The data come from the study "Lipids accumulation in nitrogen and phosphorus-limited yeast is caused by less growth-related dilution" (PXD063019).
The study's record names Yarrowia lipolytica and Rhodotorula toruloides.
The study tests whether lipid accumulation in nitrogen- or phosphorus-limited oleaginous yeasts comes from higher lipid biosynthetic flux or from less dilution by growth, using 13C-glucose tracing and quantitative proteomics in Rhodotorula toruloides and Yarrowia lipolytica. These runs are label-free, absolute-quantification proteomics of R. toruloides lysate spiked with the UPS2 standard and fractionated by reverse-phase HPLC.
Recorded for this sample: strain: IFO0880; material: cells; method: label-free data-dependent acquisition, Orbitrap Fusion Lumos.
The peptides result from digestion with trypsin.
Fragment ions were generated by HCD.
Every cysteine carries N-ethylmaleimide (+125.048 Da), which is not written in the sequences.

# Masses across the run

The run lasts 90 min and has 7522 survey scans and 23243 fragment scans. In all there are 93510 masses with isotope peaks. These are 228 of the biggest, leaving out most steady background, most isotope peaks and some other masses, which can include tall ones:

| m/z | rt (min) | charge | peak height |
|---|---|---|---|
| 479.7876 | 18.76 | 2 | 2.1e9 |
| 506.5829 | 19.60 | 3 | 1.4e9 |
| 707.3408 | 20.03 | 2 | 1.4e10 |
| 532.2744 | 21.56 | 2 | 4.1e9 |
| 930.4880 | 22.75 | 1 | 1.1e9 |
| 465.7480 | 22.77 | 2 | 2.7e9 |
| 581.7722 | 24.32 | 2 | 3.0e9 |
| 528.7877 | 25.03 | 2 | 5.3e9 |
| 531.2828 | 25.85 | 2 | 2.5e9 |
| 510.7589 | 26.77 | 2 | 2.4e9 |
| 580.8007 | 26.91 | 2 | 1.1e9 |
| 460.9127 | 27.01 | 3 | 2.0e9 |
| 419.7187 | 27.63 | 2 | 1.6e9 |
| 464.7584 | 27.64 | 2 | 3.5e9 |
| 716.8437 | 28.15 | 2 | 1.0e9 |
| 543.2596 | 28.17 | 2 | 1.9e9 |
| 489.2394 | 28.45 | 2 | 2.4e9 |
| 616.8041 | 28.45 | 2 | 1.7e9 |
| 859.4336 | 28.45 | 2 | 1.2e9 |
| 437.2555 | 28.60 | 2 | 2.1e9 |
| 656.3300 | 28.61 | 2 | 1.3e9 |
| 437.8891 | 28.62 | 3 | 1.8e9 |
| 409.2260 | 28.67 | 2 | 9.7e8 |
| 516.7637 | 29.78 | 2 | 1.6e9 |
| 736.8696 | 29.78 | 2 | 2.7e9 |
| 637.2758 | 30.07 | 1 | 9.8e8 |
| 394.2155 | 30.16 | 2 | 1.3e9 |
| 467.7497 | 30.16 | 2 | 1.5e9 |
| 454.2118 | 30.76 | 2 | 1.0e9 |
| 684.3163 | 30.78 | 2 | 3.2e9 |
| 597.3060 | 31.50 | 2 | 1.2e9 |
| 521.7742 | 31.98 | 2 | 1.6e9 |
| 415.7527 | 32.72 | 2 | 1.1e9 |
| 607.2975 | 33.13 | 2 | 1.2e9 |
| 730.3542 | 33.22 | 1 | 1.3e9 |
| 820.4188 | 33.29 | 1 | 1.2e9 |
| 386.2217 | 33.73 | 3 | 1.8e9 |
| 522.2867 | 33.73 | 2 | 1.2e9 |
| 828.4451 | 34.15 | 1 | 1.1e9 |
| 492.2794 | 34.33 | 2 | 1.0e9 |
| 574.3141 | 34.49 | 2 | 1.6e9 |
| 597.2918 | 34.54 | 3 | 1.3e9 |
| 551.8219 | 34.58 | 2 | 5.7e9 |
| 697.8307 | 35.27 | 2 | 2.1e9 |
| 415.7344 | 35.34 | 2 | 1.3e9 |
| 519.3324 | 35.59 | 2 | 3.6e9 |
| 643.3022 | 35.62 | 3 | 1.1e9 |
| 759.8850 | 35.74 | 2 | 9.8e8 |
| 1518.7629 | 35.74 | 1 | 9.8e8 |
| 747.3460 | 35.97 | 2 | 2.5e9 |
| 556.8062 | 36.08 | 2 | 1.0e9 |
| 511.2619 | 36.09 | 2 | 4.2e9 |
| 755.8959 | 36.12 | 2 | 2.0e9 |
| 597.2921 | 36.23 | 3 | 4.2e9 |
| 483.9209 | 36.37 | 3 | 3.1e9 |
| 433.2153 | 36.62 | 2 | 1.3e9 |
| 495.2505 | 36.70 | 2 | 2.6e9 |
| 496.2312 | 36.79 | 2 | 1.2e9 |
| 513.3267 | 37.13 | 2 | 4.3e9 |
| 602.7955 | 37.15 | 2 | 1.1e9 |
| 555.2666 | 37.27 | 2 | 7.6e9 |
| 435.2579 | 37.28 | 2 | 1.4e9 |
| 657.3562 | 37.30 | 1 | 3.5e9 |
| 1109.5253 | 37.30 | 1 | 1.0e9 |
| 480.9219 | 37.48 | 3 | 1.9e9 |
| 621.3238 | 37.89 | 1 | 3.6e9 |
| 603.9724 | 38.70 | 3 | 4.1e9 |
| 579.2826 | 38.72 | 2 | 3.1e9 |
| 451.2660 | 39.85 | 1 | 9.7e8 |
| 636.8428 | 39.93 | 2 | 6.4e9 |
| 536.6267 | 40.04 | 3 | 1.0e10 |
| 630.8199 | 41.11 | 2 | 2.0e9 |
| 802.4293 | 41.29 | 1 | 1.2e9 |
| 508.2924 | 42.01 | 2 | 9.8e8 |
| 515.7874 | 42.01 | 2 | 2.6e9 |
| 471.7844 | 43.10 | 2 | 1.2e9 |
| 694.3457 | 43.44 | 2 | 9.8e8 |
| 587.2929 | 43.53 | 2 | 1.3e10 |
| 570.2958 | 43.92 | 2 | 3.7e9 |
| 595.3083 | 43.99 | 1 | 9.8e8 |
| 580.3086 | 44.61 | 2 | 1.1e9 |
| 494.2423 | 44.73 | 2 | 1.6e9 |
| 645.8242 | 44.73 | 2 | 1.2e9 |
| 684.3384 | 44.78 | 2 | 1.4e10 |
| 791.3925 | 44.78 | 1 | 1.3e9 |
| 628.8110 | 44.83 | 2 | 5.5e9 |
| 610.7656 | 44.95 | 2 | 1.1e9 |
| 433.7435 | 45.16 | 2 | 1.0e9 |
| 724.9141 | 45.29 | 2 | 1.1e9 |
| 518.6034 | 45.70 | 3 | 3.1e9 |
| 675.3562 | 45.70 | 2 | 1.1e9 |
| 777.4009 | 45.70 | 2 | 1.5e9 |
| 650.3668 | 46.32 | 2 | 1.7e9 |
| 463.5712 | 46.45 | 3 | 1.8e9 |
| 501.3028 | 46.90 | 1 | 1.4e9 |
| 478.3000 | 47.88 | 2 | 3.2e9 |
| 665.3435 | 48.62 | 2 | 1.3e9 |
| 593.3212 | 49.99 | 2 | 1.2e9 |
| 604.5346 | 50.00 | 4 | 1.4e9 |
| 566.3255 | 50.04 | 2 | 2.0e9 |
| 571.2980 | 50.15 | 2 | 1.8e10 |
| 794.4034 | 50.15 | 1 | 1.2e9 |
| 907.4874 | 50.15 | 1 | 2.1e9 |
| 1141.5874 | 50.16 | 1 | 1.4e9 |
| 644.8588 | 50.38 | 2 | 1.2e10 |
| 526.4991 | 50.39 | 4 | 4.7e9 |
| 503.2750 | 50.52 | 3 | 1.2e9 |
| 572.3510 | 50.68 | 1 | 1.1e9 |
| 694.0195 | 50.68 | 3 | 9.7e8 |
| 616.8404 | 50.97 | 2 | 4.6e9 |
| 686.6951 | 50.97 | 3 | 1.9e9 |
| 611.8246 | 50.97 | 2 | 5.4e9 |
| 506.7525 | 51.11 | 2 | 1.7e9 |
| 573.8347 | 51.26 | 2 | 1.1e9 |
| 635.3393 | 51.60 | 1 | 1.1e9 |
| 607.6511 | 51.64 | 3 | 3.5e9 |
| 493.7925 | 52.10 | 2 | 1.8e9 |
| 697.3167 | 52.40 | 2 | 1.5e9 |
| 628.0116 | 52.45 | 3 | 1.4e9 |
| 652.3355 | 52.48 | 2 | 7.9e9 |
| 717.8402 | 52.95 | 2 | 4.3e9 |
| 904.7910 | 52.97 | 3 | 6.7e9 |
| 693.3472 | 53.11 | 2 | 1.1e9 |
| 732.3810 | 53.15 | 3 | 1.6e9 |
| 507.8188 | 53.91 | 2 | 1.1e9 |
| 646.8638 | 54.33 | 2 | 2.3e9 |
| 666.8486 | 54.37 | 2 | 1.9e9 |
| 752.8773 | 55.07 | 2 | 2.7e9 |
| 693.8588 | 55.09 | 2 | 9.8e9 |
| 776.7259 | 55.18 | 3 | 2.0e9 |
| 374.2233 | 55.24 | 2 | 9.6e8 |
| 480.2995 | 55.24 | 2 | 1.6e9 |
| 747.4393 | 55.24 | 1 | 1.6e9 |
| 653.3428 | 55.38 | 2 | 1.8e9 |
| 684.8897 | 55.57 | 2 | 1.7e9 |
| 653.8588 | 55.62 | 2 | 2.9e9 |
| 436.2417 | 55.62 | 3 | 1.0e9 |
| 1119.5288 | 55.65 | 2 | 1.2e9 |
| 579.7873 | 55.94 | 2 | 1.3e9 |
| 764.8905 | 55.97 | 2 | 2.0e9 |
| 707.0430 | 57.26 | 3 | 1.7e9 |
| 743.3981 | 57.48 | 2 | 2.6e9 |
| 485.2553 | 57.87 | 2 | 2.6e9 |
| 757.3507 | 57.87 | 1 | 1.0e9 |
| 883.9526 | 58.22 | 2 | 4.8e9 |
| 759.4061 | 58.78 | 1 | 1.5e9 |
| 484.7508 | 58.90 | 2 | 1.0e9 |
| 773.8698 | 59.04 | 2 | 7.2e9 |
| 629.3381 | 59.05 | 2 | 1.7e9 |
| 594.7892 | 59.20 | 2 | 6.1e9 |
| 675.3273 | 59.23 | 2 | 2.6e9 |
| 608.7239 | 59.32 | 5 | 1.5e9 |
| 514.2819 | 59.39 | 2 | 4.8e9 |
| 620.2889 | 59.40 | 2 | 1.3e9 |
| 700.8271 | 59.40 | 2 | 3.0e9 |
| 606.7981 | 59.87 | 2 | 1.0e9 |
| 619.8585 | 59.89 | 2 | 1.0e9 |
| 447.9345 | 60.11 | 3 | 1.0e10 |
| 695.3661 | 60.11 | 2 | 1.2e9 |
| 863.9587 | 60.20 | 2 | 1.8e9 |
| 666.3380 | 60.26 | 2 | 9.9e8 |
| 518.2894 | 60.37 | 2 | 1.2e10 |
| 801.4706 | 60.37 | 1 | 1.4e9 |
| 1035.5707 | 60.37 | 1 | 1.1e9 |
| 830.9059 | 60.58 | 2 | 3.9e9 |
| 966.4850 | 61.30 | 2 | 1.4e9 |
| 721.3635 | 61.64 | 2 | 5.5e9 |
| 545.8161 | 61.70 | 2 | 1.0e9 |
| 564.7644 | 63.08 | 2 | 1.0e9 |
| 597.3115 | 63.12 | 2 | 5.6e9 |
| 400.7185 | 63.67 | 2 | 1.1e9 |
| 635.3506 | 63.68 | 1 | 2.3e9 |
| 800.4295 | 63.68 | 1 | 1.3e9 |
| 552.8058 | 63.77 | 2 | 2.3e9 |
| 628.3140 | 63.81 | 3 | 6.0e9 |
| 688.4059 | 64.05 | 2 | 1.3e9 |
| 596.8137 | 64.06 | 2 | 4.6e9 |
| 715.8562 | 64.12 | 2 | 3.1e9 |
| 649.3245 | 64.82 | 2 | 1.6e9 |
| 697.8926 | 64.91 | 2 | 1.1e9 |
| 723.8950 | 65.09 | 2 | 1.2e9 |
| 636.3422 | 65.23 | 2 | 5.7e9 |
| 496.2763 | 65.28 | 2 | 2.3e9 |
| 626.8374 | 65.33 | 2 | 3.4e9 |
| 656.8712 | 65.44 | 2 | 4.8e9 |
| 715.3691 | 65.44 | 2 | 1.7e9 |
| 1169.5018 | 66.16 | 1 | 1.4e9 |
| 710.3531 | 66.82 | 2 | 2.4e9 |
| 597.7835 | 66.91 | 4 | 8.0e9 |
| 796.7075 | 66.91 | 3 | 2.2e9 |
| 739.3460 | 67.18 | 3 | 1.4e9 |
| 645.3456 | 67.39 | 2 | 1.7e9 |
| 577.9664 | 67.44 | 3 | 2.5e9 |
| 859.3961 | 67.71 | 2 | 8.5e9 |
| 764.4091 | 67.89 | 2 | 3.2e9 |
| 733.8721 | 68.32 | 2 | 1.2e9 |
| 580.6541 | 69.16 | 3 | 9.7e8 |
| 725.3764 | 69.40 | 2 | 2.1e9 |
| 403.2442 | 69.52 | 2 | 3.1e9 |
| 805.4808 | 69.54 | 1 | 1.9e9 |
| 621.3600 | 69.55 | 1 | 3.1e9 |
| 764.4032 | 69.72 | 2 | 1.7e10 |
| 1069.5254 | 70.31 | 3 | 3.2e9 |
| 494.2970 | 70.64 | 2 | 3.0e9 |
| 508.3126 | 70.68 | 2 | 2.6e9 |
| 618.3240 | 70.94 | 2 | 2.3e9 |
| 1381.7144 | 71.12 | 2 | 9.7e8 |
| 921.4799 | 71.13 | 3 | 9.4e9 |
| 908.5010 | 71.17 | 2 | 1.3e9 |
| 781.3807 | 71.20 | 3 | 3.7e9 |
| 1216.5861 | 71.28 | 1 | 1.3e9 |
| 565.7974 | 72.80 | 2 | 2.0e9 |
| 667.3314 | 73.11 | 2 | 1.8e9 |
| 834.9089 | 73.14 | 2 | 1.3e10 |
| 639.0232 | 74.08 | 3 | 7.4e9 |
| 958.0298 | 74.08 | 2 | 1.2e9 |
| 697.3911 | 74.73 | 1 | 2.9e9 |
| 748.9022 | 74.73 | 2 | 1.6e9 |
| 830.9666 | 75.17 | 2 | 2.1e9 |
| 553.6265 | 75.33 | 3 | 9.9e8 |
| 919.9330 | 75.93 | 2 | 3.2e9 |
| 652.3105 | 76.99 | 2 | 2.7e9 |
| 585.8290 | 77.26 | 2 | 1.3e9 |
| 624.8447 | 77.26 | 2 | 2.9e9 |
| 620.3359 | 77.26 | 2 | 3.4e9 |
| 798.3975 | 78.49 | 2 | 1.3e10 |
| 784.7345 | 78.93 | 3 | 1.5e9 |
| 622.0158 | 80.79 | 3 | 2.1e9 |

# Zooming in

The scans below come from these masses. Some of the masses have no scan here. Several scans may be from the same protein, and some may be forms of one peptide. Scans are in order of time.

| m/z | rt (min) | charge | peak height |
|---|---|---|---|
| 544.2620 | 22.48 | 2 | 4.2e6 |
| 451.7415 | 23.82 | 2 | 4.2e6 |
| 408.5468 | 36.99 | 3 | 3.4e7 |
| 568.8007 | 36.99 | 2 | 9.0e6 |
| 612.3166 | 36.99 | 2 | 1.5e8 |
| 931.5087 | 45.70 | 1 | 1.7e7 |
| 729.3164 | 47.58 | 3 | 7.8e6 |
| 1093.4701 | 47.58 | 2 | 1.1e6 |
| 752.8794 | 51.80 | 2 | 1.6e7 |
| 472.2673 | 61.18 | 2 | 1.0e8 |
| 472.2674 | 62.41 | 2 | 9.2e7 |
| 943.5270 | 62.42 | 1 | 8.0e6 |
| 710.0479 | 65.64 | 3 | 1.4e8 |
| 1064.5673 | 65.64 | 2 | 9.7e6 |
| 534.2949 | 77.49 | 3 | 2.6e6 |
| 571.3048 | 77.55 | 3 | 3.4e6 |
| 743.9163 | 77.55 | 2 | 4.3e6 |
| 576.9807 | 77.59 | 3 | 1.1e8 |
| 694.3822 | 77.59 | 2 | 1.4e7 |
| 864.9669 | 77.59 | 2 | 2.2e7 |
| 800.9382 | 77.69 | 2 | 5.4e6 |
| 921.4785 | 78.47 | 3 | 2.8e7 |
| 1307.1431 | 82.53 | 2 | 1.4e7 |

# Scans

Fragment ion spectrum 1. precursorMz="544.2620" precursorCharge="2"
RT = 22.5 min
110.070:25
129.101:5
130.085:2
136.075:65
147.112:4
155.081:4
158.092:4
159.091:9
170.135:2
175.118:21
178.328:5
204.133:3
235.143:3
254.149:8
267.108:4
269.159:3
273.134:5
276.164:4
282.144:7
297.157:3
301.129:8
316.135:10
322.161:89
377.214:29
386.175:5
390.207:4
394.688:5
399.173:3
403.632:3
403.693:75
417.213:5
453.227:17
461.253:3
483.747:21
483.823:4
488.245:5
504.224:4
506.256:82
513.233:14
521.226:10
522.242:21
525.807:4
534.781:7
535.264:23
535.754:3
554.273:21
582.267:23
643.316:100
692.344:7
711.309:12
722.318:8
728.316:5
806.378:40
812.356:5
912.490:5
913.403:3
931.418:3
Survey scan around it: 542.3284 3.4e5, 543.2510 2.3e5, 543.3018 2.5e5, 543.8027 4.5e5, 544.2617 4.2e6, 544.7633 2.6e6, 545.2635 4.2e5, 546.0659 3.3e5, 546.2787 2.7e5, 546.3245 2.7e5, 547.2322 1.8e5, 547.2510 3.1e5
Top hit: (-17.03)-QAVYHETTR
Assignment confidence: 0.99
Assignments: [(175.12, "y1"), (276.16, "y2"), (377.21, "y3"), (506.26, "y4"), (643.32, "y5"), (322.16, "y5++"), (806.38, "y6"), (403.69, "y6++"), (453.23, "y7++"), (282.14, "b3"), (582.27, "b5"), (711.31, "b6"), (812.36, "b7"), (913.40, "b8"), (158.09, "y1-NH3"), (488.25, "y4-H2O"), (394.69, "y6-H2O++"), (155.08, "a2"), (254.15, "a3"), (554.27, "a5"), (267.11, "HE internal"), (273.13, "YH-CO internal"), (301.13, "YH internal"), (110.07, "immonium H"), (136.08, "immonium Y")]

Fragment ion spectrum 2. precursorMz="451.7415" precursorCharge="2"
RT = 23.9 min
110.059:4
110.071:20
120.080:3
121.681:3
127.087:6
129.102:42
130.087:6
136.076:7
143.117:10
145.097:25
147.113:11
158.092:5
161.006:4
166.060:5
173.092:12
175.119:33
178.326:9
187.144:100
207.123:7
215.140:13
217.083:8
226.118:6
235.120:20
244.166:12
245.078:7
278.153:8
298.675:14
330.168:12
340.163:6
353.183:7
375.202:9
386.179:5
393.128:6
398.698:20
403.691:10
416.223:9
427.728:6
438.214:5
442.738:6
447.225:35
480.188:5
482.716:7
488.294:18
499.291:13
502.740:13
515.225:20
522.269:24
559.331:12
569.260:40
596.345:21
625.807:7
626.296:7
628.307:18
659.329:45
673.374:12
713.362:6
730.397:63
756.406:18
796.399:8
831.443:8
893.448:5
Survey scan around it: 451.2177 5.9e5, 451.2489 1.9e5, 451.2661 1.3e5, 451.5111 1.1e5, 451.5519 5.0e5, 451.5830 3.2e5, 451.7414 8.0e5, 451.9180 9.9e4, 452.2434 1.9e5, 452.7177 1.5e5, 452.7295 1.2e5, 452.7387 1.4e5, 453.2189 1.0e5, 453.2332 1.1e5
Top hit: ATGNAPIMK
Assignment confidence: 0.99
Assignments: [(147.11, "y1"), (278.15, "y2"), (488.29, "y4"), (559.33, "y5"), (673.37, "y6"), (730.40, "y7"), (831.44, "y8"), (416.22, "y8++"), (173.09, "b2"), (129.10, "y1-H2O"), (130.09, "y1-NH3"), (713.36, "y7-NH3"), (145.10, "a2"), (442.74, "parent-H2O++"), (340.16, "GNAP internal")]

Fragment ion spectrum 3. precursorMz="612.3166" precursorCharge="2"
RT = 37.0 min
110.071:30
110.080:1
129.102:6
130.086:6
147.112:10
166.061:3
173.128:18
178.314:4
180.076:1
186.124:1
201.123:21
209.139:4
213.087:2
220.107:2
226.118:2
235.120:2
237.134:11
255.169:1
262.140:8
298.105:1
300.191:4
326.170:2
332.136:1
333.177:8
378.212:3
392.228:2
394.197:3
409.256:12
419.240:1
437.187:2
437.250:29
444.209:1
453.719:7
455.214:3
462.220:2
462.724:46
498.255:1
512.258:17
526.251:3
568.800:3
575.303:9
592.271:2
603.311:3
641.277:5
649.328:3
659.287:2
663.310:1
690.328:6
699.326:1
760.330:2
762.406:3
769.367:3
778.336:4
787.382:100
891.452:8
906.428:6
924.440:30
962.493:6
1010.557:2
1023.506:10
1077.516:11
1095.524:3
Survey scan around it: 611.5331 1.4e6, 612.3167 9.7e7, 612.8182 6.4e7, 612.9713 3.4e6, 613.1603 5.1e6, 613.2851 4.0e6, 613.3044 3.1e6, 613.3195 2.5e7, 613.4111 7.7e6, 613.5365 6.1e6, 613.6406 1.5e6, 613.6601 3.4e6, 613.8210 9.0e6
Top hit: SLVHPDLEADK
Assignment confidence: 0.99
Assignments: [(147.11, "y1"), (262.14, "y2"), (333.18, "y3"), (462.22, "y4"), (575.30, "y5"), (690.33, "y6"), (787.38, "y7"), (394.20, "y7++"), (924.44, "y8"), (462.72, "y8++"), (1023.51, "y9"), (512.26, "y9++"), (568.80, "y10++"), (201.12, "b2"), (300.19, "b3"), (437.25, "b4"), (649.33, "b6"), (762.41, "b7"), (891.45, "b8"), (962.49, "b9"), (1077.52, "b10"), (129.10, "y1-H2O"), (130.09, "y1-NH3"), (444.21, "y4-H2O"), (769.37, "y7-H2O"), (906.43, "y8-H2O"), (453.72, "y8-H2O++"), (419.24, "b4-H2O"), (173.13, "a2"), (409.26, "a4"), (603.31, "parent-H2O++"), (209.14, "VH-CO internal"), (213.09, "PD internal"), (235.12, "HP internal"), (237.13, "VH internal"), (326.17, "PDL internal"), (455.21, "PDLE internal"), (526.25, "PDLEA internal"), (641.28, "PDLEAD internal"), (110.07, "immonium H")]

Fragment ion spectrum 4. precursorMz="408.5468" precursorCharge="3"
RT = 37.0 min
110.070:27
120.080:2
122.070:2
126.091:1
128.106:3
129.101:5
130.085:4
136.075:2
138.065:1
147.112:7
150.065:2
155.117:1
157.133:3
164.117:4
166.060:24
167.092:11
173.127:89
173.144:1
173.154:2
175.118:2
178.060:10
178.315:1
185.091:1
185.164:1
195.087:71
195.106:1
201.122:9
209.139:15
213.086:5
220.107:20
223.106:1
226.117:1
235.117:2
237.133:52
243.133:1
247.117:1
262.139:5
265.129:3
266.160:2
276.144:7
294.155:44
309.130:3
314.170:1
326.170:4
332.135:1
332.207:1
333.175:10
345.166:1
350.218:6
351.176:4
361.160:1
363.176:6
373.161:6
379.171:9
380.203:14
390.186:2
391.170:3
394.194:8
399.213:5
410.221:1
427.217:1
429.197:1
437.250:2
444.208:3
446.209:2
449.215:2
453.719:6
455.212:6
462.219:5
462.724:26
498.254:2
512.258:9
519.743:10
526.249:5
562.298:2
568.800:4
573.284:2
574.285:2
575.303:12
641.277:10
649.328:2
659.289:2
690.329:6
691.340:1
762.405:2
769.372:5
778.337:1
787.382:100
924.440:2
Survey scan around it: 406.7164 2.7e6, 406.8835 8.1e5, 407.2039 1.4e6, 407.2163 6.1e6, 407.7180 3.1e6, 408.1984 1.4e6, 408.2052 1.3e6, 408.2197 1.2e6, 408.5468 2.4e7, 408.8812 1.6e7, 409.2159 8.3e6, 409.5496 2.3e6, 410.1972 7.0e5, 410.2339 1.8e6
Same neutral mass as scan 3, at another charge and at about the same time. Shared peaks include scan 3's y5, y6, y7, y7++, y8, y8++, y9++ and y10++.
Top hit: SLVHPDLEADK
Assignment confidence: 0.99
Assignments: [(147.11, "y1"), (262.14, "y2"), (333.18, "y3"), (167.09, "y3++"), (462.22, "y4"), (575.30, "y5"), (690.33, "y6"), (787.38, "y7"), (394.19, "y7++"), (924.44, "y8"), (462.72, "y8++"), (512.26, "y9++"), (568.80, "y10++"), (201.12, "b2"), (437.25, "b4"), (649.33, "b6"), (129.10, "y1-H2O"), (130.09, "y1-NH3"), (444.21, "y4-H2O"), (769.37, "y7-H2O"), (453.72, "y8-H2O++"), (173.13, "a2"), (185.09, "PD-CO internal"), (209.14, "VH-CO internal"), (213.09, "PD internal"), (235.12, "HP internal"), (237.13, "VH internal"), (243.13, "LE internal"), (314.17, "LEA internal"), (326.17, "PDL internal"), (350.22, "LVH internal"), (429.20, "DLEA internal"), (449.22, "VHPD internal"), (455.21, "PDLE internal"), (526.25, "PDLEA internal"), (641.28, "PDLEAD internal"), (110.07, "immonium H")]

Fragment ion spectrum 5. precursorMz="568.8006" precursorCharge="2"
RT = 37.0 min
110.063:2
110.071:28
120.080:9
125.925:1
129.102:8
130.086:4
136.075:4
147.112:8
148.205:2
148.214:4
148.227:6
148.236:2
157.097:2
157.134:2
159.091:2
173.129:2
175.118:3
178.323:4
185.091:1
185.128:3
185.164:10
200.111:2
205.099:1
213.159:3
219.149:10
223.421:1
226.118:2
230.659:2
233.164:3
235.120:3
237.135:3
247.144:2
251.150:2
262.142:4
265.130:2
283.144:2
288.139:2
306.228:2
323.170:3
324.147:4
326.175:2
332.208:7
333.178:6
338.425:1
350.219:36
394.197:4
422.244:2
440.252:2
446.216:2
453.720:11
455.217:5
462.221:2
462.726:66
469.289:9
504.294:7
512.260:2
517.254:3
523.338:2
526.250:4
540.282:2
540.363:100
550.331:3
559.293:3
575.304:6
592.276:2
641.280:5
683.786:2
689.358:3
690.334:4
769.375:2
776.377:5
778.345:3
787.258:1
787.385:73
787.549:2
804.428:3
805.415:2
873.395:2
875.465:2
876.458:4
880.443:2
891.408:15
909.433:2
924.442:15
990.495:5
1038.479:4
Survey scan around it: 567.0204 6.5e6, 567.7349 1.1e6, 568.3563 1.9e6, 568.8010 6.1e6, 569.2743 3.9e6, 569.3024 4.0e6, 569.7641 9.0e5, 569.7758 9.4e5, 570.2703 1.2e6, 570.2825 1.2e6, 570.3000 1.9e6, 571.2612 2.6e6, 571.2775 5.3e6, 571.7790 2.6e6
Compared with scan 4, this peptide measures about 87.03 Da lighter. The two peak together, so the shorter may have broken off the longer in the ion source. The peaks in common include scan 4's y4, y5, y6, y7, y7++, y8, y8++ and y9++. Shifted by that mass: scan 4's b4 to 350.22 (b3 here).
Top hit: LVHPDLEADK
Assignment confidence: 0.99
Assignments: [(147.11, "y1"), (262.14, "y2"), (333.18, "y3"), (462.22, "y4"), (575.30, "y5"), (690.33, "y6"), (787.39, "y7"), (394.20, "y7++"), (924.44, "y8"), (462.73, "y8++"), (512.26, "y9++"), (213.16, "b2"), (350.22, "b3"), (804.43, "b7"), (875.47, "b8"), (990.50, "b9"), (129.10, "y1-H2O"), (130.09, "y1-NH3"), (769.38, "y7-H2O"), (453.72, "y8-H2O++"), (332.21, "b3-H2O"), (185.16, "a2"), (235.12, "HP internal"), (237.14, "VH internal"), (326.18, "PDL internal"), (455.22, "PDLE internal"), (526.25, "PDLEA internal"), (641.28, "PDLEAD internal"), (110.07, "immonium H")]

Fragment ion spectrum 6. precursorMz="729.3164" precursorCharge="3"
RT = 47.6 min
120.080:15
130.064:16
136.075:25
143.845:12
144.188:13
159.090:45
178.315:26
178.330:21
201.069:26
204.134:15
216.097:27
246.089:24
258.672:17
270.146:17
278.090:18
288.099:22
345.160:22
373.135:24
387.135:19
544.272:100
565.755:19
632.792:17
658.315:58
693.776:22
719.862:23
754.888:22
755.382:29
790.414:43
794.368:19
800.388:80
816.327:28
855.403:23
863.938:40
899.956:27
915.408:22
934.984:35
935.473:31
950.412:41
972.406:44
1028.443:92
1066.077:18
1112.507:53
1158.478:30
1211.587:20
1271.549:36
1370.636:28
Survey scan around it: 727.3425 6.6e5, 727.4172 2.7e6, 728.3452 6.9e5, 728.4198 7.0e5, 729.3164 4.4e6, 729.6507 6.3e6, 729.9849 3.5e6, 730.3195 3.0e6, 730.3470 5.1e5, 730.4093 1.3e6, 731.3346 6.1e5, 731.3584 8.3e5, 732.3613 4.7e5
Top hit: GASADGGHYVGWCAANPNEGK
Assignment confidence: 0.99
Assignments: [(204.13, "y2"), (544.27, "y5"), (658.32, "y6"), (800.39, "y8"), (1028.44, "y9"), (1271.55, "y11"), (1370.64, "y12"), (950.41, "y17++"), (216.10, "b3"), (816.33, "b9"), (915.41, "b10"), (972.41, "b11"), (1158.48, "b12"), (693.78, "b13++"), (136.08, "immonium Y"), (159.09, "immonium W")]

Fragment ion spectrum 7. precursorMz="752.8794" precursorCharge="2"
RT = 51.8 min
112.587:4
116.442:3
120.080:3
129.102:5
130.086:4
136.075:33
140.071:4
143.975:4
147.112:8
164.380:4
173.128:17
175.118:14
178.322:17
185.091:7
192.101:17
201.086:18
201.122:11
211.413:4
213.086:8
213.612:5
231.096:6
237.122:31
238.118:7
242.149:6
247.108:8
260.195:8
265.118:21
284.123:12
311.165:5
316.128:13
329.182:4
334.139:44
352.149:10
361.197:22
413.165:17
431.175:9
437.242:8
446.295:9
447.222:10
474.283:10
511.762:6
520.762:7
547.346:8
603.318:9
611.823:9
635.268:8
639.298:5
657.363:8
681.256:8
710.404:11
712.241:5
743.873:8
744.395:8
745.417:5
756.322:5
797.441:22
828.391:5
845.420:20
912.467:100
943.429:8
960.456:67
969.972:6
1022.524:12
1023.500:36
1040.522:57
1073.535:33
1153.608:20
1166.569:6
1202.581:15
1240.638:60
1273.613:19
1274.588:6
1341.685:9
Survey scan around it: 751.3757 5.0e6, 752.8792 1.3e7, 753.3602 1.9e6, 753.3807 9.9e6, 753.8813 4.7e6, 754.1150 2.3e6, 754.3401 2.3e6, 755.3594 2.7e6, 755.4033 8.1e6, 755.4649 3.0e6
Top hit: YTSLQDSYTSVIK
Assignment confidence: 0.99
Assignments: [(147.11, "y1"), (260.20, "y2"), (446.30, "y4"), (547.35, "y5"), (710.40, "y6"), (797.44, "y7"), (912.47, "y8"), (1040.52, "y9"), (520.76, "y9++"), (1153.61, "y10"), (1240.64, "y11"), (1341.69, "y12"), (265.12, "b2"), (352.15, "b3"), (129.10, "y1-H2O"), (130.09, "y1-NH3"), (1022.52, "y9-H2O"), (1023.50, "y9-NH3"), (511.76, "y9-H2O++"), (611.82, "y11-H2O++"), (247.11, "b2-H2O"), (334.14, "b3-H2O"), (447.22, "b4-H2O"), (237.12, "a2"), (743.87, "parent-H2O++"), (173.13, "SL-CO internal"), (201.12, "SL internal"), (242.15, "LQ internal"), (329.18, "SLQ internal"), (136.08, "immonium Y")]
Probably co-isolated: ETAEIDNQEIWR (2+), giving y1 175.12, b2 231.10, y2 361.20, b4 431.18, y3 474.28, y6 845.42, y7 960.46, y8 1073.54, y9 1202.58, y10 1273.61

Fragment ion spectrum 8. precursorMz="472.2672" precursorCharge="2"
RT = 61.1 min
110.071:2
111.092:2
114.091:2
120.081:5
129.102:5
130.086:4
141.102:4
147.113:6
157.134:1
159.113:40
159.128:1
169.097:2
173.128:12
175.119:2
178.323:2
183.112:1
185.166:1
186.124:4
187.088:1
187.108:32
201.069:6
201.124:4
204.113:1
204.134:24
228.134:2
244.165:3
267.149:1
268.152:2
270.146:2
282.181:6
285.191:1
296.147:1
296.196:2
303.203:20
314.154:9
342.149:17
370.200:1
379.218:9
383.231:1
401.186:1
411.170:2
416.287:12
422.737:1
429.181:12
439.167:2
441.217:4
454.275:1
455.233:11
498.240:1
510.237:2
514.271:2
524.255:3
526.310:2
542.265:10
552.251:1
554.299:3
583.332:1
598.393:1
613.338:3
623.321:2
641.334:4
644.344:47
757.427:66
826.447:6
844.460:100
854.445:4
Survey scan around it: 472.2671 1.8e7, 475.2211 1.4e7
Top hit: VSICLVGK
Assignment confidence: 0.99
Assignments: [(147.11, "y1"), (204.13, "y2"), (303.20, "y3"), (416.29, "y4"), (644.34, "y5"), (757.43, "y6"), (379.22, "y6++"), (844.46, "y7"), (422.74, "y7++"), (187.11, "b2"), (641.33, "b5"), (129.10, "y1-H2O"), (130.09, "y1-NH3"), (186.12, "y2-H2O"), (285.19, "y3-H2O"), (826.45, "y7-H2O"), (169.10, "b2-H2O"), (282.18, "b3-H2O"), (510.24, "b4-H2O"), (623.32, "b5-H2O"), (159.11, "a2"), (613.34, "a5"), (173.13, "SI-CO internal"), (183.11, "SI-H2O internal"), (201.12, "SI internal"), (314.15, "IC-CO internal"), (342.15, "IC internal"), (411.17, "SIC-H2O internal"), (429.18, "SIC internal"), (441.22, "CLV internal"), (455.23, "ICL internal"), (498.24, "CLVG internal"), (542.27, "SICL internal"), (554.30, "ICLV internal")]

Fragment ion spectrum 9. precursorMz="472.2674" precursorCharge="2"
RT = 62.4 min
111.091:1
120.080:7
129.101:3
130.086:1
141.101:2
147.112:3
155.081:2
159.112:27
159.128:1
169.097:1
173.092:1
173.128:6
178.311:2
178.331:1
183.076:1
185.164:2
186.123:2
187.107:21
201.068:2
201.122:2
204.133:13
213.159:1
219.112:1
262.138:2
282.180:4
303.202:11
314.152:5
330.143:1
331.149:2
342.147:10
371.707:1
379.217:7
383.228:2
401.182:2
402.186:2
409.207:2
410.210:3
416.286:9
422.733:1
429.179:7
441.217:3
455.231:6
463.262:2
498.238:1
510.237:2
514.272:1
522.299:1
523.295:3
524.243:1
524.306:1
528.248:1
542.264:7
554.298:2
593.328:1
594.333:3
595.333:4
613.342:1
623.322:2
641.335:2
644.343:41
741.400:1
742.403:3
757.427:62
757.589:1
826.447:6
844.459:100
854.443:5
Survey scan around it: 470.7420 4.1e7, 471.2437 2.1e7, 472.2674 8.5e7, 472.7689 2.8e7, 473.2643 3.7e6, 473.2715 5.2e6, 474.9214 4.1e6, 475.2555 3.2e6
Same precursor as scan 8. The peaks in common include scan 8's y2, y3, y4, y5, y6, y6++, y7 and y7++.
Top hit: VSICLVGK
Assignment confidence: 0.99
Assignments: [(147.11, "y1"), (204.13, "y2"), (303.20, "y3"), (416.29, "y4"), (644.34, "y5"), (757.43, "y6"), (379.22, "y6++"), (844.46, "y7"), (422.73, "y7++"), (187.11, "b2"), (528.25, "b4"), (641.34, "b5"), (129.10, "y1-H2O"), (130.09, "y1-NH3"), (186.12, "y2-H2O"), (826.45, "y7-H2O"), (169.10, "b2-H2O"), (282.18, "b3-H2O"), (510.24, "b4-H2O"), (623.32, "b5-H2O"), (159.11, "a2"), (463.26, "parent-H2O++"), (173.13, "SI-CO internal"), (185.16, "LV-CO internal"), (201.12, "SI internal"), (213.16, "LV internal"), (314.15, "IC-CO internal"), (342.15, "IC internal"), (429.18, "SIC internal"), (441.22, "CLV internal"), (455.23, "ICL internal"), (498.24, "CLVG internal"), (542.26, "SICL internal"), (554.30, "ICLV internal")]

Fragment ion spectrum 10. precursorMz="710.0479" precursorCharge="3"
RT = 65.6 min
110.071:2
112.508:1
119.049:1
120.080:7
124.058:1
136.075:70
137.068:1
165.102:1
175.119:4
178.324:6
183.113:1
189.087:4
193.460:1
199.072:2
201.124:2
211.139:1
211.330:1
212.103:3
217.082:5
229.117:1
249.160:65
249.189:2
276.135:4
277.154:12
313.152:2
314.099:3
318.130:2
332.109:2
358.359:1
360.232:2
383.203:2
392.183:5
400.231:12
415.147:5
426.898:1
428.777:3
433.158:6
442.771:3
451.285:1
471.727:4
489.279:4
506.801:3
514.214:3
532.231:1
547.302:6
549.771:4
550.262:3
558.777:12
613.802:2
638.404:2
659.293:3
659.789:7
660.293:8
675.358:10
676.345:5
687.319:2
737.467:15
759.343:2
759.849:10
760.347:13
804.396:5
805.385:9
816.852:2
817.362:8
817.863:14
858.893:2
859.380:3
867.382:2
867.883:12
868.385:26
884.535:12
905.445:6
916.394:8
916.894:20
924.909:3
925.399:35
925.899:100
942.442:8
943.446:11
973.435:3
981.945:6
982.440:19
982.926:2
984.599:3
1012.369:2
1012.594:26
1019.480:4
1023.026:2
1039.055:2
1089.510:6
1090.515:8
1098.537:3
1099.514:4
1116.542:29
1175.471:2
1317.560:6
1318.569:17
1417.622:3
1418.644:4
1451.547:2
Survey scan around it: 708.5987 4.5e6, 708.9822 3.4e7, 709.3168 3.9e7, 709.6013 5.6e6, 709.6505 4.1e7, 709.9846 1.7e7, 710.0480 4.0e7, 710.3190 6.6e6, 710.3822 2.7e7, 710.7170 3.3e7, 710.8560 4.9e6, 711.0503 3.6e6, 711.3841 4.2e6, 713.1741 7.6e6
Top hit: LGLRPTVFQPNTEWSQVR
Assignment confidence: 0.99
Assignments: [(175.12, "y1"), (489.28, "y4"), (675.36, "y5"), (804.40, "y6"), (905.45, "y7"), (1116.54, "y9"), (558.78, "y9++"), (638.40, "b6"), (737.47, "b7"), (884.54, "b8"), (442.77, "b8++"), (1012.59, "b9"), (506.80, "b9++"), (1098.54, "y9-H2O"), (1099.51, "y9-NH3"), (549.77, "y9-H2O++"), (550.26, "y9-NH3++"), (613.80, "y10-H2O++"), (360.23, "b7-H2O++"), (984.60, "a9"), (313.15, "PNT internal"), (120.08, "immonium F")]
Probably co-isolated: YLDTDTVCFHEEFPQR (3+), giving b2 277.15, b3 392.18, y3 400.23, y4 547.30, y5 676.35, y6 805.39, y7 942.44, y8 1089.51, y9 1317.56

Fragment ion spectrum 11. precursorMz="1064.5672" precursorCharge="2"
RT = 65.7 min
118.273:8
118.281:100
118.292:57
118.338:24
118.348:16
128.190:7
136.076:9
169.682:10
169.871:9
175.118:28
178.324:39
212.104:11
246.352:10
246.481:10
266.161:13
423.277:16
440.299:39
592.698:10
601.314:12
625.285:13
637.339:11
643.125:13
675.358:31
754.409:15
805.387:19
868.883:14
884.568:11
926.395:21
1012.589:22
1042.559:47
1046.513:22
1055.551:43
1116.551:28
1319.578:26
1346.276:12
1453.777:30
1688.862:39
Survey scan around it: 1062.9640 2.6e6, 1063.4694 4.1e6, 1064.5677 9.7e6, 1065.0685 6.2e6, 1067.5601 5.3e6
Same neutral mass as scan 10, at another charge and at about the same time. Recurring here: that scan's b9, y1, y5 and y9.
Top hit: LGLRPTVFQPNTEWSQVR
Assignment confidence: 0.60
Assignments: [(175.12, "y1"), (675.36, "y5"), (1116.55, "y9"), (1688.86, "y14"), (440.30, "b4"), (1012.59, "b9"), (1453.78, "b13"), (423.28, "b4-NH3"), (1055.55, "parent-H2O++")]

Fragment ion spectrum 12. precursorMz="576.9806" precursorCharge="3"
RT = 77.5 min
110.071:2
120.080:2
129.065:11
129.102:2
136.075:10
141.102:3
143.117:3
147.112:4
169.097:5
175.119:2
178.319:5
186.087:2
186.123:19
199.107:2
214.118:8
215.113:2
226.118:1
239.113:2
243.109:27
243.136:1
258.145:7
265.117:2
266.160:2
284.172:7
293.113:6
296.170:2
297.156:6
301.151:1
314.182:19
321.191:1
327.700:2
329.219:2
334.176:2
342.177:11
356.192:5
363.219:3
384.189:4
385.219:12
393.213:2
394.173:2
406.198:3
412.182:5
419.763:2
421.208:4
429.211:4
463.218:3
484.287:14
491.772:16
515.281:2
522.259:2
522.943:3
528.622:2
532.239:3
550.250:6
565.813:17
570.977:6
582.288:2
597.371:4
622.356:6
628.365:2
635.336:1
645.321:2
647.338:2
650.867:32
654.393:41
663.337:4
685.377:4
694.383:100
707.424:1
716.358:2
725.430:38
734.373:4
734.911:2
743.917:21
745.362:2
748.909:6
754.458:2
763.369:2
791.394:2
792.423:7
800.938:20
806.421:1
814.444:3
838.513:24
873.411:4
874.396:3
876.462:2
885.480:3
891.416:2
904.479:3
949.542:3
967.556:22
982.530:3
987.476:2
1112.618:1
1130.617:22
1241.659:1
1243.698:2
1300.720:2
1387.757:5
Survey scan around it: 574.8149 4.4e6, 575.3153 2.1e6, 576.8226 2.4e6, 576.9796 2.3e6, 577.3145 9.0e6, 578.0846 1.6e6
Top hit: GANVSGLYELAGIVTHK
Assignment confidence: 0.99
Assignments: [(147.11, "y1"), (284.17, "y2"), (385.22, "y3"), (484.29, "y4"), (597.37, "y5"), (654.39, "y6"), (327.70, "y6++"), (725.43, "y7"), (363.22, "y7++"), (838.51, "y8"), (419.76, "y8++"), (967.56, "y9"), (1130.62, "y10"), (565.81, "y10++"), (1243.70, "y11"), (622.36, "y11++"), (1300.72, "y12"), (650.87, "y12++"), (1387.76, "y13"), (694.38, "y13++"), (743.92, "y14++"), (800.94, "y15++"), (129.07, "b2"), (243.11, "b3"), (342.18, "b4"), (429.21, "b5"), (891.42, "b9"), (129.10, "y1-H2O"), (266.16, "y2-H2O"), (707.42, "y7-H2O"), (949.54, "y9-H2O"), (1112.62, "y10-H2O"), (685.38, "y13-H2O++"), (734.91, "y14-H2O++"), (792.42, "y15-NH3++"), (412.18, "b5-NH3"), (582.29, "b7-NH3"), (873.41, "b9-H2O"), (874.40, "b9-NH3"), (987.48, "b10-NH3"), (215.11, "a3"), (314.18, "a4"), (570.98, "parent-H2O+++"), (186.09, "AN internal"), (186.12, "NV-CO internal"), (214.12, "NV internal"), (239.11, "TH internal"), (258.15, "SGL internal"), (265.12, "YE-CO internal"), (293.11, "YE internal"), (301.15, "NVS internal"), (334.18, "GLY internal"), (406.20, "LYE internal"), (421.21, "SGLY internal"), (463.22, "GLYE internal"), (110.07, "immonium H"), (136.08, "immonium Y")]

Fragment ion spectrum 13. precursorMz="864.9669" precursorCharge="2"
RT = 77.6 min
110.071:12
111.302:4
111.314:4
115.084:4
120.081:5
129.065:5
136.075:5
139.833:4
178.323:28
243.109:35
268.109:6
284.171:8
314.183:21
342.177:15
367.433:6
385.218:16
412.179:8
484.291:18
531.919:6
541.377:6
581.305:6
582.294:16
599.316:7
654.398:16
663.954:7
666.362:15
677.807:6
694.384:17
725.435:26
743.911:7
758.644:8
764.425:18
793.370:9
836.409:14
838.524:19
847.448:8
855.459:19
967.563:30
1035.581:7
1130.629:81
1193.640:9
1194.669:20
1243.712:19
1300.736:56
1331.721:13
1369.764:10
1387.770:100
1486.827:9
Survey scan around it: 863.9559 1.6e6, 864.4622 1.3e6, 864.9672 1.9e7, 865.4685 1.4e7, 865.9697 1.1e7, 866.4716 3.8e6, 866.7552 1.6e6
The same neutral mass as scan 12, at another charge and at about the same time. Shared peaks include that scan's y8, y9, y10, y11, y12, y13, y13++ and y14++.
Top hit: GANVSGLYELAGIVTHK
Assignment confidence: 0.99
Assignments: [(284.17, "y2"), (385.22, "y3"), (484.29, "y4"), (654.40, "y6"), (725.44, "y7"), (838.52, "y8"), (967.56, "y9"), (1130.63, "y10"), (1243.71, "y11"), (1300.74, "y12"), (1387.77, "y13"), (694.38, "y13++"), (1486.83, "y14"), (743.91, "y14++"), (129.07, "b2"), (243.11, "b3"), (342.18, "b4"), (599.32, "b7"), (1369.76, "y13-H2O"), (412.18, "b5-NH3"), (581.31, "b7-H2O"), (582.29, "b7-NH3"), (314.18, "a4"), (110.07, "immonium H"), (136.08, "immonium Y")]

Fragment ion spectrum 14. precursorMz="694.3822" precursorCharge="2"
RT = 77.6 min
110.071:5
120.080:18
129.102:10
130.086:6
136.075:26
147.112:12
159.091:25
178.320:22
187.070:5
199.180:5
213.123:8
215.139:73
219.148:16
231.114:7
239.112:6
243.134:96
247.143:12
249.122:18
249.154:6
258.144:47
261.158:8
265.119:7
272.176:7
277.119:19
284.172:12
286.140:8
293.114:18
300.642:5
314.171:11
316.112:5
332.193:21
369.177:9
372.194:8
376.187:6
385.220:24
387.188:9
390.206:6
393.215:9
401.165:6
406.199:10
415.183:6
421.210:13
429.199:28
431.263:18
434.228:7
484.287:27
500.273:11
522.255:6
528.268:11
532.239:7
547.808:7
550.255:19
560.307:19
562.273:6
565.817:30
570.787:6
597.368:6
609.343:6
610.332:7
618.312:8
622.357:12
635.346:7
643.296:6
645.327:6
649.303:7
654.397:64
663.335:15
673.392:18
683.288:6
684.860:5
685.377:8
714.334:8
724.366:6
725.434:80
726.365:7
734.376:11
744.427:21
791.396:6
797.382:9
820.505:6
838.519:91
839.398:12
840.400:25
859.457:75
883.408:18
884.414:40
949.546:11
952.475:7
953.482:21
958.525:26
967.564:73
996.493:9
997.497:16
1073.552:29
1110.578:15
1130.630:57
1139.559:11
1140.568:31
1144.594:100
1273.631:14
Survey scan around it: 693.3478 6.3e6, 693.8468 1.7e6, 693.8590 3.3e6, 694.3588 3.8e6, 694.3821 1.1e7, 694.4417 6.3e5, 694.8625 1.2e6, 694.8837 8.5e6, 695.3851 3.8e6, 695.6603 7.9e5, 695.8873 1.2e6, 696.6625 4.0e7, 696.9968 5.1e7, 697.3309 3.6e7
Compared with scan 13, the neutral mass is about 341.17 Da lighter. The two peak together, so the shorter may have broken off the longer in the ion source. Shared peaks include that scan's y2, y3, y4, y6, y7, y8, y9 and y10. Moved by the same mass: that scan's b7 to 258.14 (b3 here).
Top hit: SGLYELAGIVTHK
Assignment confidence: 0.99
Assignments: [(147.11, "y1"), (284.17, "y2"), (385.22, "y3"), (484.29, "y4"), (597.37, "y5"), (654.40, "y6"), (725.43, "y7"), (838.52, "y8"), (967.56, "y9"), (1130.63, "y10"), (565.82, "y10++"), (622.36, "y11++"), (258.14, "b3"), (421.21, "b4"), (550.26, "b5"), (663.34, "b6"), (734.38, "b7"), (791.40, "b8"), (129.10, "y1-H2O"), (130.09, "y1-NH3"), (820.51, "y8-H2O"), (949.55, "y9-H2O"), (532.24, "b5-H2O"), (645.33, "b6-H2O"), (393.22, "a4"), (522.26, "a5"), (635.35, "a6"), (685.38, "parent-H2O++"), (314.17, "ELA internal"), (406.20, "LYE internal"), (110.07, "immonium H"), (136.08, "immonium Y")]

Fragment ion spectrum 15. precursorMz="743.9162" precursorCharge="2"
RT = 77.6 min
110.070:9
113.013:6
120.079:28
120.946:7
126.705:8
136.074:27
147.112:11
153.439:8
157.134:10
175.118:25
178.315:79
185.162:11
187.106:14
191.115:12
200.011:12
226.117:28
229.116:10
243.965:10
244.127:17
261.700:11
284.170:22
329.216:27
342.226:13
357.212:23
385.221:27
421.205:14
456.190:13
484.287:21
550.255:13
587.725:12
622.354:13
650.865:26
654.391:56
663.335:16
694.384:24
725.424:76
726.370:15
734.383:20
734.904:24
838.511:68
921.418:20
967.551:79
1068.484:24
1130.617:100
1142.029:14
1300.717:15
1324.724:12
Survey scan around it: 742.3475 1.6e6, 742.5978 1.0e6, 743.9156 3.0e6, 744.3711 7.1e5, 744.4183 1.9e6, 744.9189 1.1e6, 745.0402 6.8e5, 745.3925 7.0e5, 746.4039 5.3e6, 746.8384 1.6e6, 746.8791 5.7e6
Against scan 14, the neutral mass is about 99.07 Da heavier. Recurring here: that scan's y3, y4, y6, y7, y8, y9, y10 and y11++. Shifted by that mass: that scan's b3 to 357.21 (b4 here).
Top hit: VSGLYELAGIVTHK
Assignment confidence: 0.99
Assignments: [(147.11, "y1"), (284.17, "y2"), (385.22, "y3"), (484.29, "y4"), (654.39, "y6"), (725.42, "y7"), (838.51, "y8"), (967.55, "y9"), (1130.62, "y10"), (622.35, "y11++"), (1300.72, "y12"), (650.87, "y12++"), (694.38, "y13++"), (187.11, "b2"), (244.13, "b3"), (357.21, "b4"), (226.12, "b3-H2O"), (329.22, "a4"), (734.90, "parent-H2O++"), (421.21, "SGLY internal"), (110.07, "immonium H"), (136.07, "immonium Y")]

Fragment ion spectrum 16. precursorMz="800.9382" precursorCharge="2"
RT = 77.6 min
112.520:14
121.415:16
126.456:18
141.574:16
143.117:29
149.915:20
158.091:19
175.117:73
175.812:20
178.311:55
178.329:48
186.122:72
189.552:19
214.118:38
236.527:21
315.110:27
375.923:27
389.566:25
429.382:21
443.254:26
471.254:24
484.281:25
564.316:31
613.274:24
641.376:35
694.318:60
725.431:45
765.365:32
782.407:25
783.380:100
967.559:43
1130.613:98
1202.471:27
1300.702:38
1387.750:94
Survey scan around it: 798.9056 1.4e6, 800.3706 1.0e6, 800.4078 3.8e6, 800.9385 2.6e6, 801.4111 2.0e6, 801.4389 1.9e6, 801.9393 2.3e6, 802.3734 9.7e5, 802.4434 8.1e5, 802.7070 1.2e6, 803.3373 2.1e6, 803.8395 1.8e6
Against scan 15, this peptide measures about 114.04 Da heavier. The peaks in common include scan 15's y4, y7, y9, y10 and y12. Moved by the same mass: scan 15's b4 to 471.25 (b5 here).
Top hit: NVSGLYELAGIVTHK
Assignment confidence: 0.90
Assignments: [(484.28, "y4"), (725.43, "y7"), (967.56, "y9"), (1130.61, "y10"), (1300.70, "y12"), (1387.75, "y13"), (214.12, "b2"), (471.25, "b5"), (186.12, "a2")]

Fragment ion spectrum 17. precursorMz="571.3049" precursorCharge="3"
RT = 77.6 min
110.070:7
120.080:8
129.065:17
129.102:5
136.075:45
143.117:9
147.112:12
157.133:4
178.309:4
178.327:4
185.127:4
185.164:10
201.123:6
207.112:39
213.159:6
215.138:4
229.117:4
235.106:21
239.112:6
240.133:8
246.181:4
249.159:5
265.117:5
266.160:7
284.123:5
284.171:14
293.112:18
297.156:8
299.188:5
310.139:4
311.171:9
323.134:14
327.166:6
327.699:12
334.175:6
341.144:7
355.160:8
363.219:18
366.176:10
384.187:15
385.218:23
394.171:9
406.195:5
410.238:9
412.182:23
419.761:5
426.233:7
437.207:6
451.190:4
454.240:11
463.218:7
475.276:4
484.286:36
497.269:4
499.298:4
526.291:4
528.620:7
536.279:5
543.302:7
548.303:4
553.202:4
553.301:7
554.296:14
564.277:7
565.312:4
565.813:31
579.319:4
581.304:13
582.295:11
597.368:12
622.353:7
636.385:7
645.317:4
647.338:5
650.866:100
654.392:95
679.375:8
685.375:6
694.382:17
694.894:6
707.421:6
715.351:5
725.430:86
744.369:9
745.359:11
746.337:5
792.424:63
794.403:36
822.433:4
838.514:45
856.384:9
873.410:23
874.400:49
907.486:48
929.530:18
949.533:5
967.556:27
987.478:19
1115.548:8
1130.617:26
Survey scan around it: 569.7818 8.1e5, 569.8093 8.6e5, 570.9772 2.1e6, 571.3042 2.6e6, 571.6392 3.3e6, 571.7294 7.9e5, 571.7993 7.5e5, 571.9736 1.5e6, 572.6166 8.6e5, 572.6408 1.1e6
Relative to scan 13, the neutral mass is about 17.03 Da lighter. Recurring here: scan 13's y3, y4, y6, y7, y8, y9, y10 and y13++. Shifted by that mass: that scan's b7 to 582.30.
Top hit: GAN(-17.03)VSGLYELAGIVTHK
Assignment confidence: 0.75
Assignments: [(147.11, "y1"), (284.17, "y2"), (385.22, "y3"), (484.29, "y4"), (597.37, "y5"), (299.19, "y5++"), (654.39, "y6"), (327.70, "y6++"), (725.43, "y7"), (363.22, "y7++"), (838.51, "y8"), (419.76, "y8++"), (967.56, "y9"), (1130.62, "y10"), (565.81, "y10++"), (622.35, "y11++"), (650.87, "y12++"), (694.38, "y13++"), (792.42, "y15++"), (528.62, "y15+++"), (129.07, "b2"), (412.18, "b5"), (582.30, "b7"), (745.36, "b8"), (874.40, "b9"), (987.48, "b10"), (1115.55, "b12"), (129.10, "y1-H2O"), (266.16, "y2-H2O"), (636.39, "y6-H2O"), (707.42, "y7-H2O"), (949.53, "y9-H2O"), (475.28, "y9-H2O++"), (685.38, "y13-H2O++"), (394.17, "b5-H2O"), (451.19, "b6-H2O"), (564.28, "b7-H2O"), (856.38, "b9-H2O"), (384.19, "a5"), (554.30, "a7"), (157.13, "LA-CO internal"), (185.13, "LA internal"), (185.16, "IV-CO internal"), (201.12, "VT internal"), (213.16, "IV internal"), (239.11, "TH internal"), (265.12, "YE-CO internal"), (284.12, "N(-17.03)VS internal"), (293.11, "YE internal"), (334.18, "GLY internal"), (341.14, "N(-17.03)VSG internal"), (355.16, "AN(-17.03)VS internal"), (406.20, "LYE internal"), (463.22, "GLYE internal"), (110.07, "immonium H"), (136.08, "immonium Y")]

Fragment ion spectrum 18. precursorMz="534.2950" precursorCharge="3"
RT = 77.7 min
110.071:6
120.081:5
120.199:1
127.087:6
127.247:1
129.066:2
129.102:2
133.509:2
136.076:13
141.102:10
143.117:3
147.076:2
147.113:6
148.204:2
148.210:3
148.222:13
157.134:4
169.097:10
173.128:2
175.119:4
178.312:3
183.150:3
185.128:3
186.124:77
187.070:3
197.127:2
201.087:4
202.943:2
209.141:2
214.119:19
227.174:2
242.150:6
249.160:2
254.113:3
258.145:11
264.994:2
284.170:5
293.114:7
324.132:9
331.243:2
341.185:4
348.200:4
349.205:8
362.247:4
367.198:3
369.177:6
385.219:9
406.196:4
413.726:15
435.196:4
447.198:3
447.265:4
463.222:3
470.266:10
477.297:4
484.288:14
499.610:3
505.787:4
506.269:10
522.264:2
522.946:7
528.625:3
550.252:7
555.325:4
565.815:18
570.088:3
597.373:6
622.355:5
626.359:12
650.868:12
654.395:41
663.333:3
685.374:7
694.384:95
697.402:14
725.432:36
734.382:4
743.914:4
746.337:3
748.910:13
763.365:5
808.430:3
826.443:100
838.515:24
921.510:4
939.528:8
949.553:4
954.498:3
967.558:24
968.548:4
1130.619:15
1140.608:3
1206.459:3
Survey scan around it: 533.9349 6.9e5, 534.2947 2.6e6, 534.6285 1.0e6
Same neutral mass as scan 16, in a different charge state and at about the same time. The peaks in common include that scan's b2, y4, y7, y9 and y10.
Top hit: NVSGLYELAGIVTHK
Assignment confidence: 0.99
Assignments: [(147.11, "y1"), (284.17, "y2"), (385.22, "y3"), (484.29, "y4"), (597.37, "y5"), (654.40, "y6"), (725.43, "y7"), (838.52, "y8"), (967.56, "y9"), (1130.62, "y10"), (565.82, "y10++"), (622.36, "y11++"), (650.87, "y12++"), (694.38, "y13++"), (743.91, "y14++"), (214.12, "b2"), (763.37, "b7"), (129.10, "y1-H2O"), (949.55, "y9-H2O"), (685.37, "y13-H2O++"), (746.34, "b7-NH3"), (186.12, "a2"), (528.63, "parent-NH3+++"), (129.07, "AG internal"), (157.13, "LA-CO internal"), (185.13, "LA internal"), (242.15, "LAG internal"), (258.15, "SGL internal"), (293.11, "YE internal"), (406.20, "LYE internal"), (463.22, "GLYE internal"), (110.07, "immonium H"), (136.08, "immonium Y")]

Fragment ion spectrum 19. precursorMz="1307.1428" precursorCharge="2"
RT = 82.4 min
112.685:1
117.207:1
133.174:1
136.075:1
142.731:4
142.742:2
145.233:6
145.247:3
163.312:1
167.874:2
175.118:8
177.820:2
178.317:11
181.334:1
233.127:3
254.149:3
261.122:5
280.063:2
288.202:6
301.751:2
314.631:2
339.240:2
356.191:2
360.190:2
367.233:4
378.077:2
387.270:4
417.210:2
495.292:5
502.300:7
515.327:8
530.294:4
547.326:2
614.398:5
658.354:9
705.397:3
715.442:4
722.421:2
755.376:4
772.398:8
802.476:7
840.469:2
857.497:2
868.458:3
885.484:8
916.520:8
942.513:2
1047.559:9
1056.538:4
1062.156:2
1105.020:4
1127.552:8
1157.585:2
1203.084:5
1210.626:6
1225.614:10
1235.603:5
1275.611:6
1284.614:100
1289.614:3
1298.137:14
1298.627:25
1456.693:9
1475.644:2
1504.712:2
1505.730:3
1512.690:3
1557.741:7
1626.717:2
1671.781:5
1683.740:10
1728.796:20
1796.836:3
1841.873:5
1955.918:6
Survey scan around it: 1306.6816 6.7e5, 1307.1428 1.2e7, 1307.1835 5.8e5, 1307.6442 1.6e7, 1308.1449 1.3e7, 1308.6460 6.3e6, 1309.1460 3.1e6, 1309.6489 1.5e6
Top hit: YPVGLQNLGNTCYM(+15.99)NSTVQVLR selected as M+2
Assignment confidence: 0.99
Assignments: [(175.12, "y1"), (288.20, "y2"), (387.27, "y3"), (515.33, "y4"), (614.40, "y5"), (715.44, "y6"), (802.48, "y7"), (916.52, "y8"), (261.12, "b2"), (360.19, "b3"), (417.21, "b4"), (530.29, "b5"), (658.35, "b6"), (772.40, "b7"), (885.48, "b8"), (942.51, "b9"), (1056.54, "b10"), (1157.59, "b11"), (755.38, "b7-NH3"), (868.46, "b8-NH3"), (233.13, "a2"), (502.30, "a5"), (254.15, "PVG internal"), (356.19, "LQN internal"), (367.23, "PVGL internal"), (495.29, "PVGLQ internal"), (136.08, "immonium Y")]

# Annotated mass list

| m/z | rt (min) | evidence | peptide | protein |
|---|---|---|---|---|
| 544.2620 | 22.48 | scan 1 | (-17.03)-QAVYHETTR | Ubiquitin carboxyl-terminal hydrolase (A0A0K3CP40) |
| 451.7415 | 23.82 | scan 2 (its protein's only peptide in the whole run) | ATGNAPIMK | Ubiquitin-like protein ATG12 (A0A061B9Z2) (rests on one peptide) |
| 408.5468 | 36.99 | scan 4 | SLVHPDLEADK | Ubiquitin carboxyl-terminal hydrolase (A0A0K3CP40) |
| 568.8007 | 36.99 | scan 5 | LVHPDLEADK | Ubiquitin carboxyl-terminal hydrolase (A0A0K3CP40) |
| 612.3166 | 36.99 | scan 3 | SLVHPDLEADK | Ubiquitin carboxyl-terminal hydrolase (A0A0K3CP40) |
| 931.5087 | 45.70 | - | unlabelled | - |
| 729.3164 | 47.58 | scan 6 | GASADGGHYVGWCAANPNEGK | Ubiquitin carboxyl-terminal hydrolase (A0A0K3CP40) |
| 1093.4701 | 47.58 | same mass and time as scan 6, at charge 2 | GASADGGHYVGWCAANPNEGK | Ubiquitin carboxyl-terminal hydrolase (A0A0K3CP40) |
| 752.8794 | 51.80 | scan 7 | YTSLQDSYTSVIK | CTP synthase (A0A061AP86) |
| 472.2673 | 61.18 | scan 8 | VSICLVGK | CTP synthase (A0A061AP86) |
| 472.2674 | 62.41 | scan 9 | VSICLVGK | CTP synthase (A0A061AP86) |
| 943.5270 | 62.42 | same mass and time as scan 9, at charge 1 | VSICLVGK | CTP synthase (A0A061AP86) |
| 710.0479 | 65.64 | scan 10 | LGLRPTVFQPNTEWSQVR | CTP synthase (A0A061AP86) |
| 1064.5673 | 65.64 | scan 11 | LGLRPTVFQPNTEWSQVR (uncertain) | CTP synthase (A0A061AP86), if the peptide is right |
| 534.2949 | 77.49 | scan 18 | NVSGLYELAGIVTHK | Ubiquitin carboxyl-terminal hydrolase (A0A0K3CP40) |
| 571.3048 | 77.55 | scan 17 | GAN(-17.03)VSGLYELAGIVTHK (uncertain) | Ubiquitin carboxyl-terminal hydrolase (A0A0K3CP40), if the peptide is right |
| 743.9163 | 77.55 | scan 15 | VSGLYELAGIVTHK | Ubiquitin carboxyl-terminal hydrolase (A0A0K3CP40) |
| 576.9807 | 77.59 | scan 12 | GANVSGLYELAGIVTHK | Ubiquitin carboxyl-terminal hydrolase (A0A0K3CP40) |
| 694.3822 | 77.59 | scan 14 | SGLYELAGIVTHK | Ubiquitin carboxyl-terminal hydrolase (A0A0K3CP40) |
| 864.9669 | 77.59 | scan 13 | GANVSGLYELAGIVTHK | Ubiquitin carboxyl-terminal hydrolase (A0A0K3CP40) |
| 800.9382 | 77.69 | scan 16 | NVSGLYELAGIVTHK | Ubiquitin carboxyl-terminal hydrolase (A0A0K3CP40) |
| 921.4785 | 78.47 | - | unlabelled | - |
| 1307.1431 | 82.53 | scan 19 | YPVGLQNLGNTCYM(+15.99)NSTVQVLR selected as M+2 | Ubiquitin carboxyl-terminal hydrolase (A0A0K3CP40) |

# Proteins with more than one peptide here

- Scans 1, 3, 4, 5, 6, 12, 13, 14, 15, 16, 18 and 19: 9 peptides of Ubiquitin carboxyl-terminal hydrolase (FGENESH: predicted gene_13.148, A0A0K3CP40). These scans cover residues 104-125, 286-294 and 431-479 of its 533 residues. Scan 17 may belong here too.
- Scans 7, 8, 9 and 10: 3 peptides of CTP synthase (RHTO0S_04e04390g, A0A061AP86). These scans cover residues 304-324 and 455-472 of its 600 residues. Scan 11 may belong here too.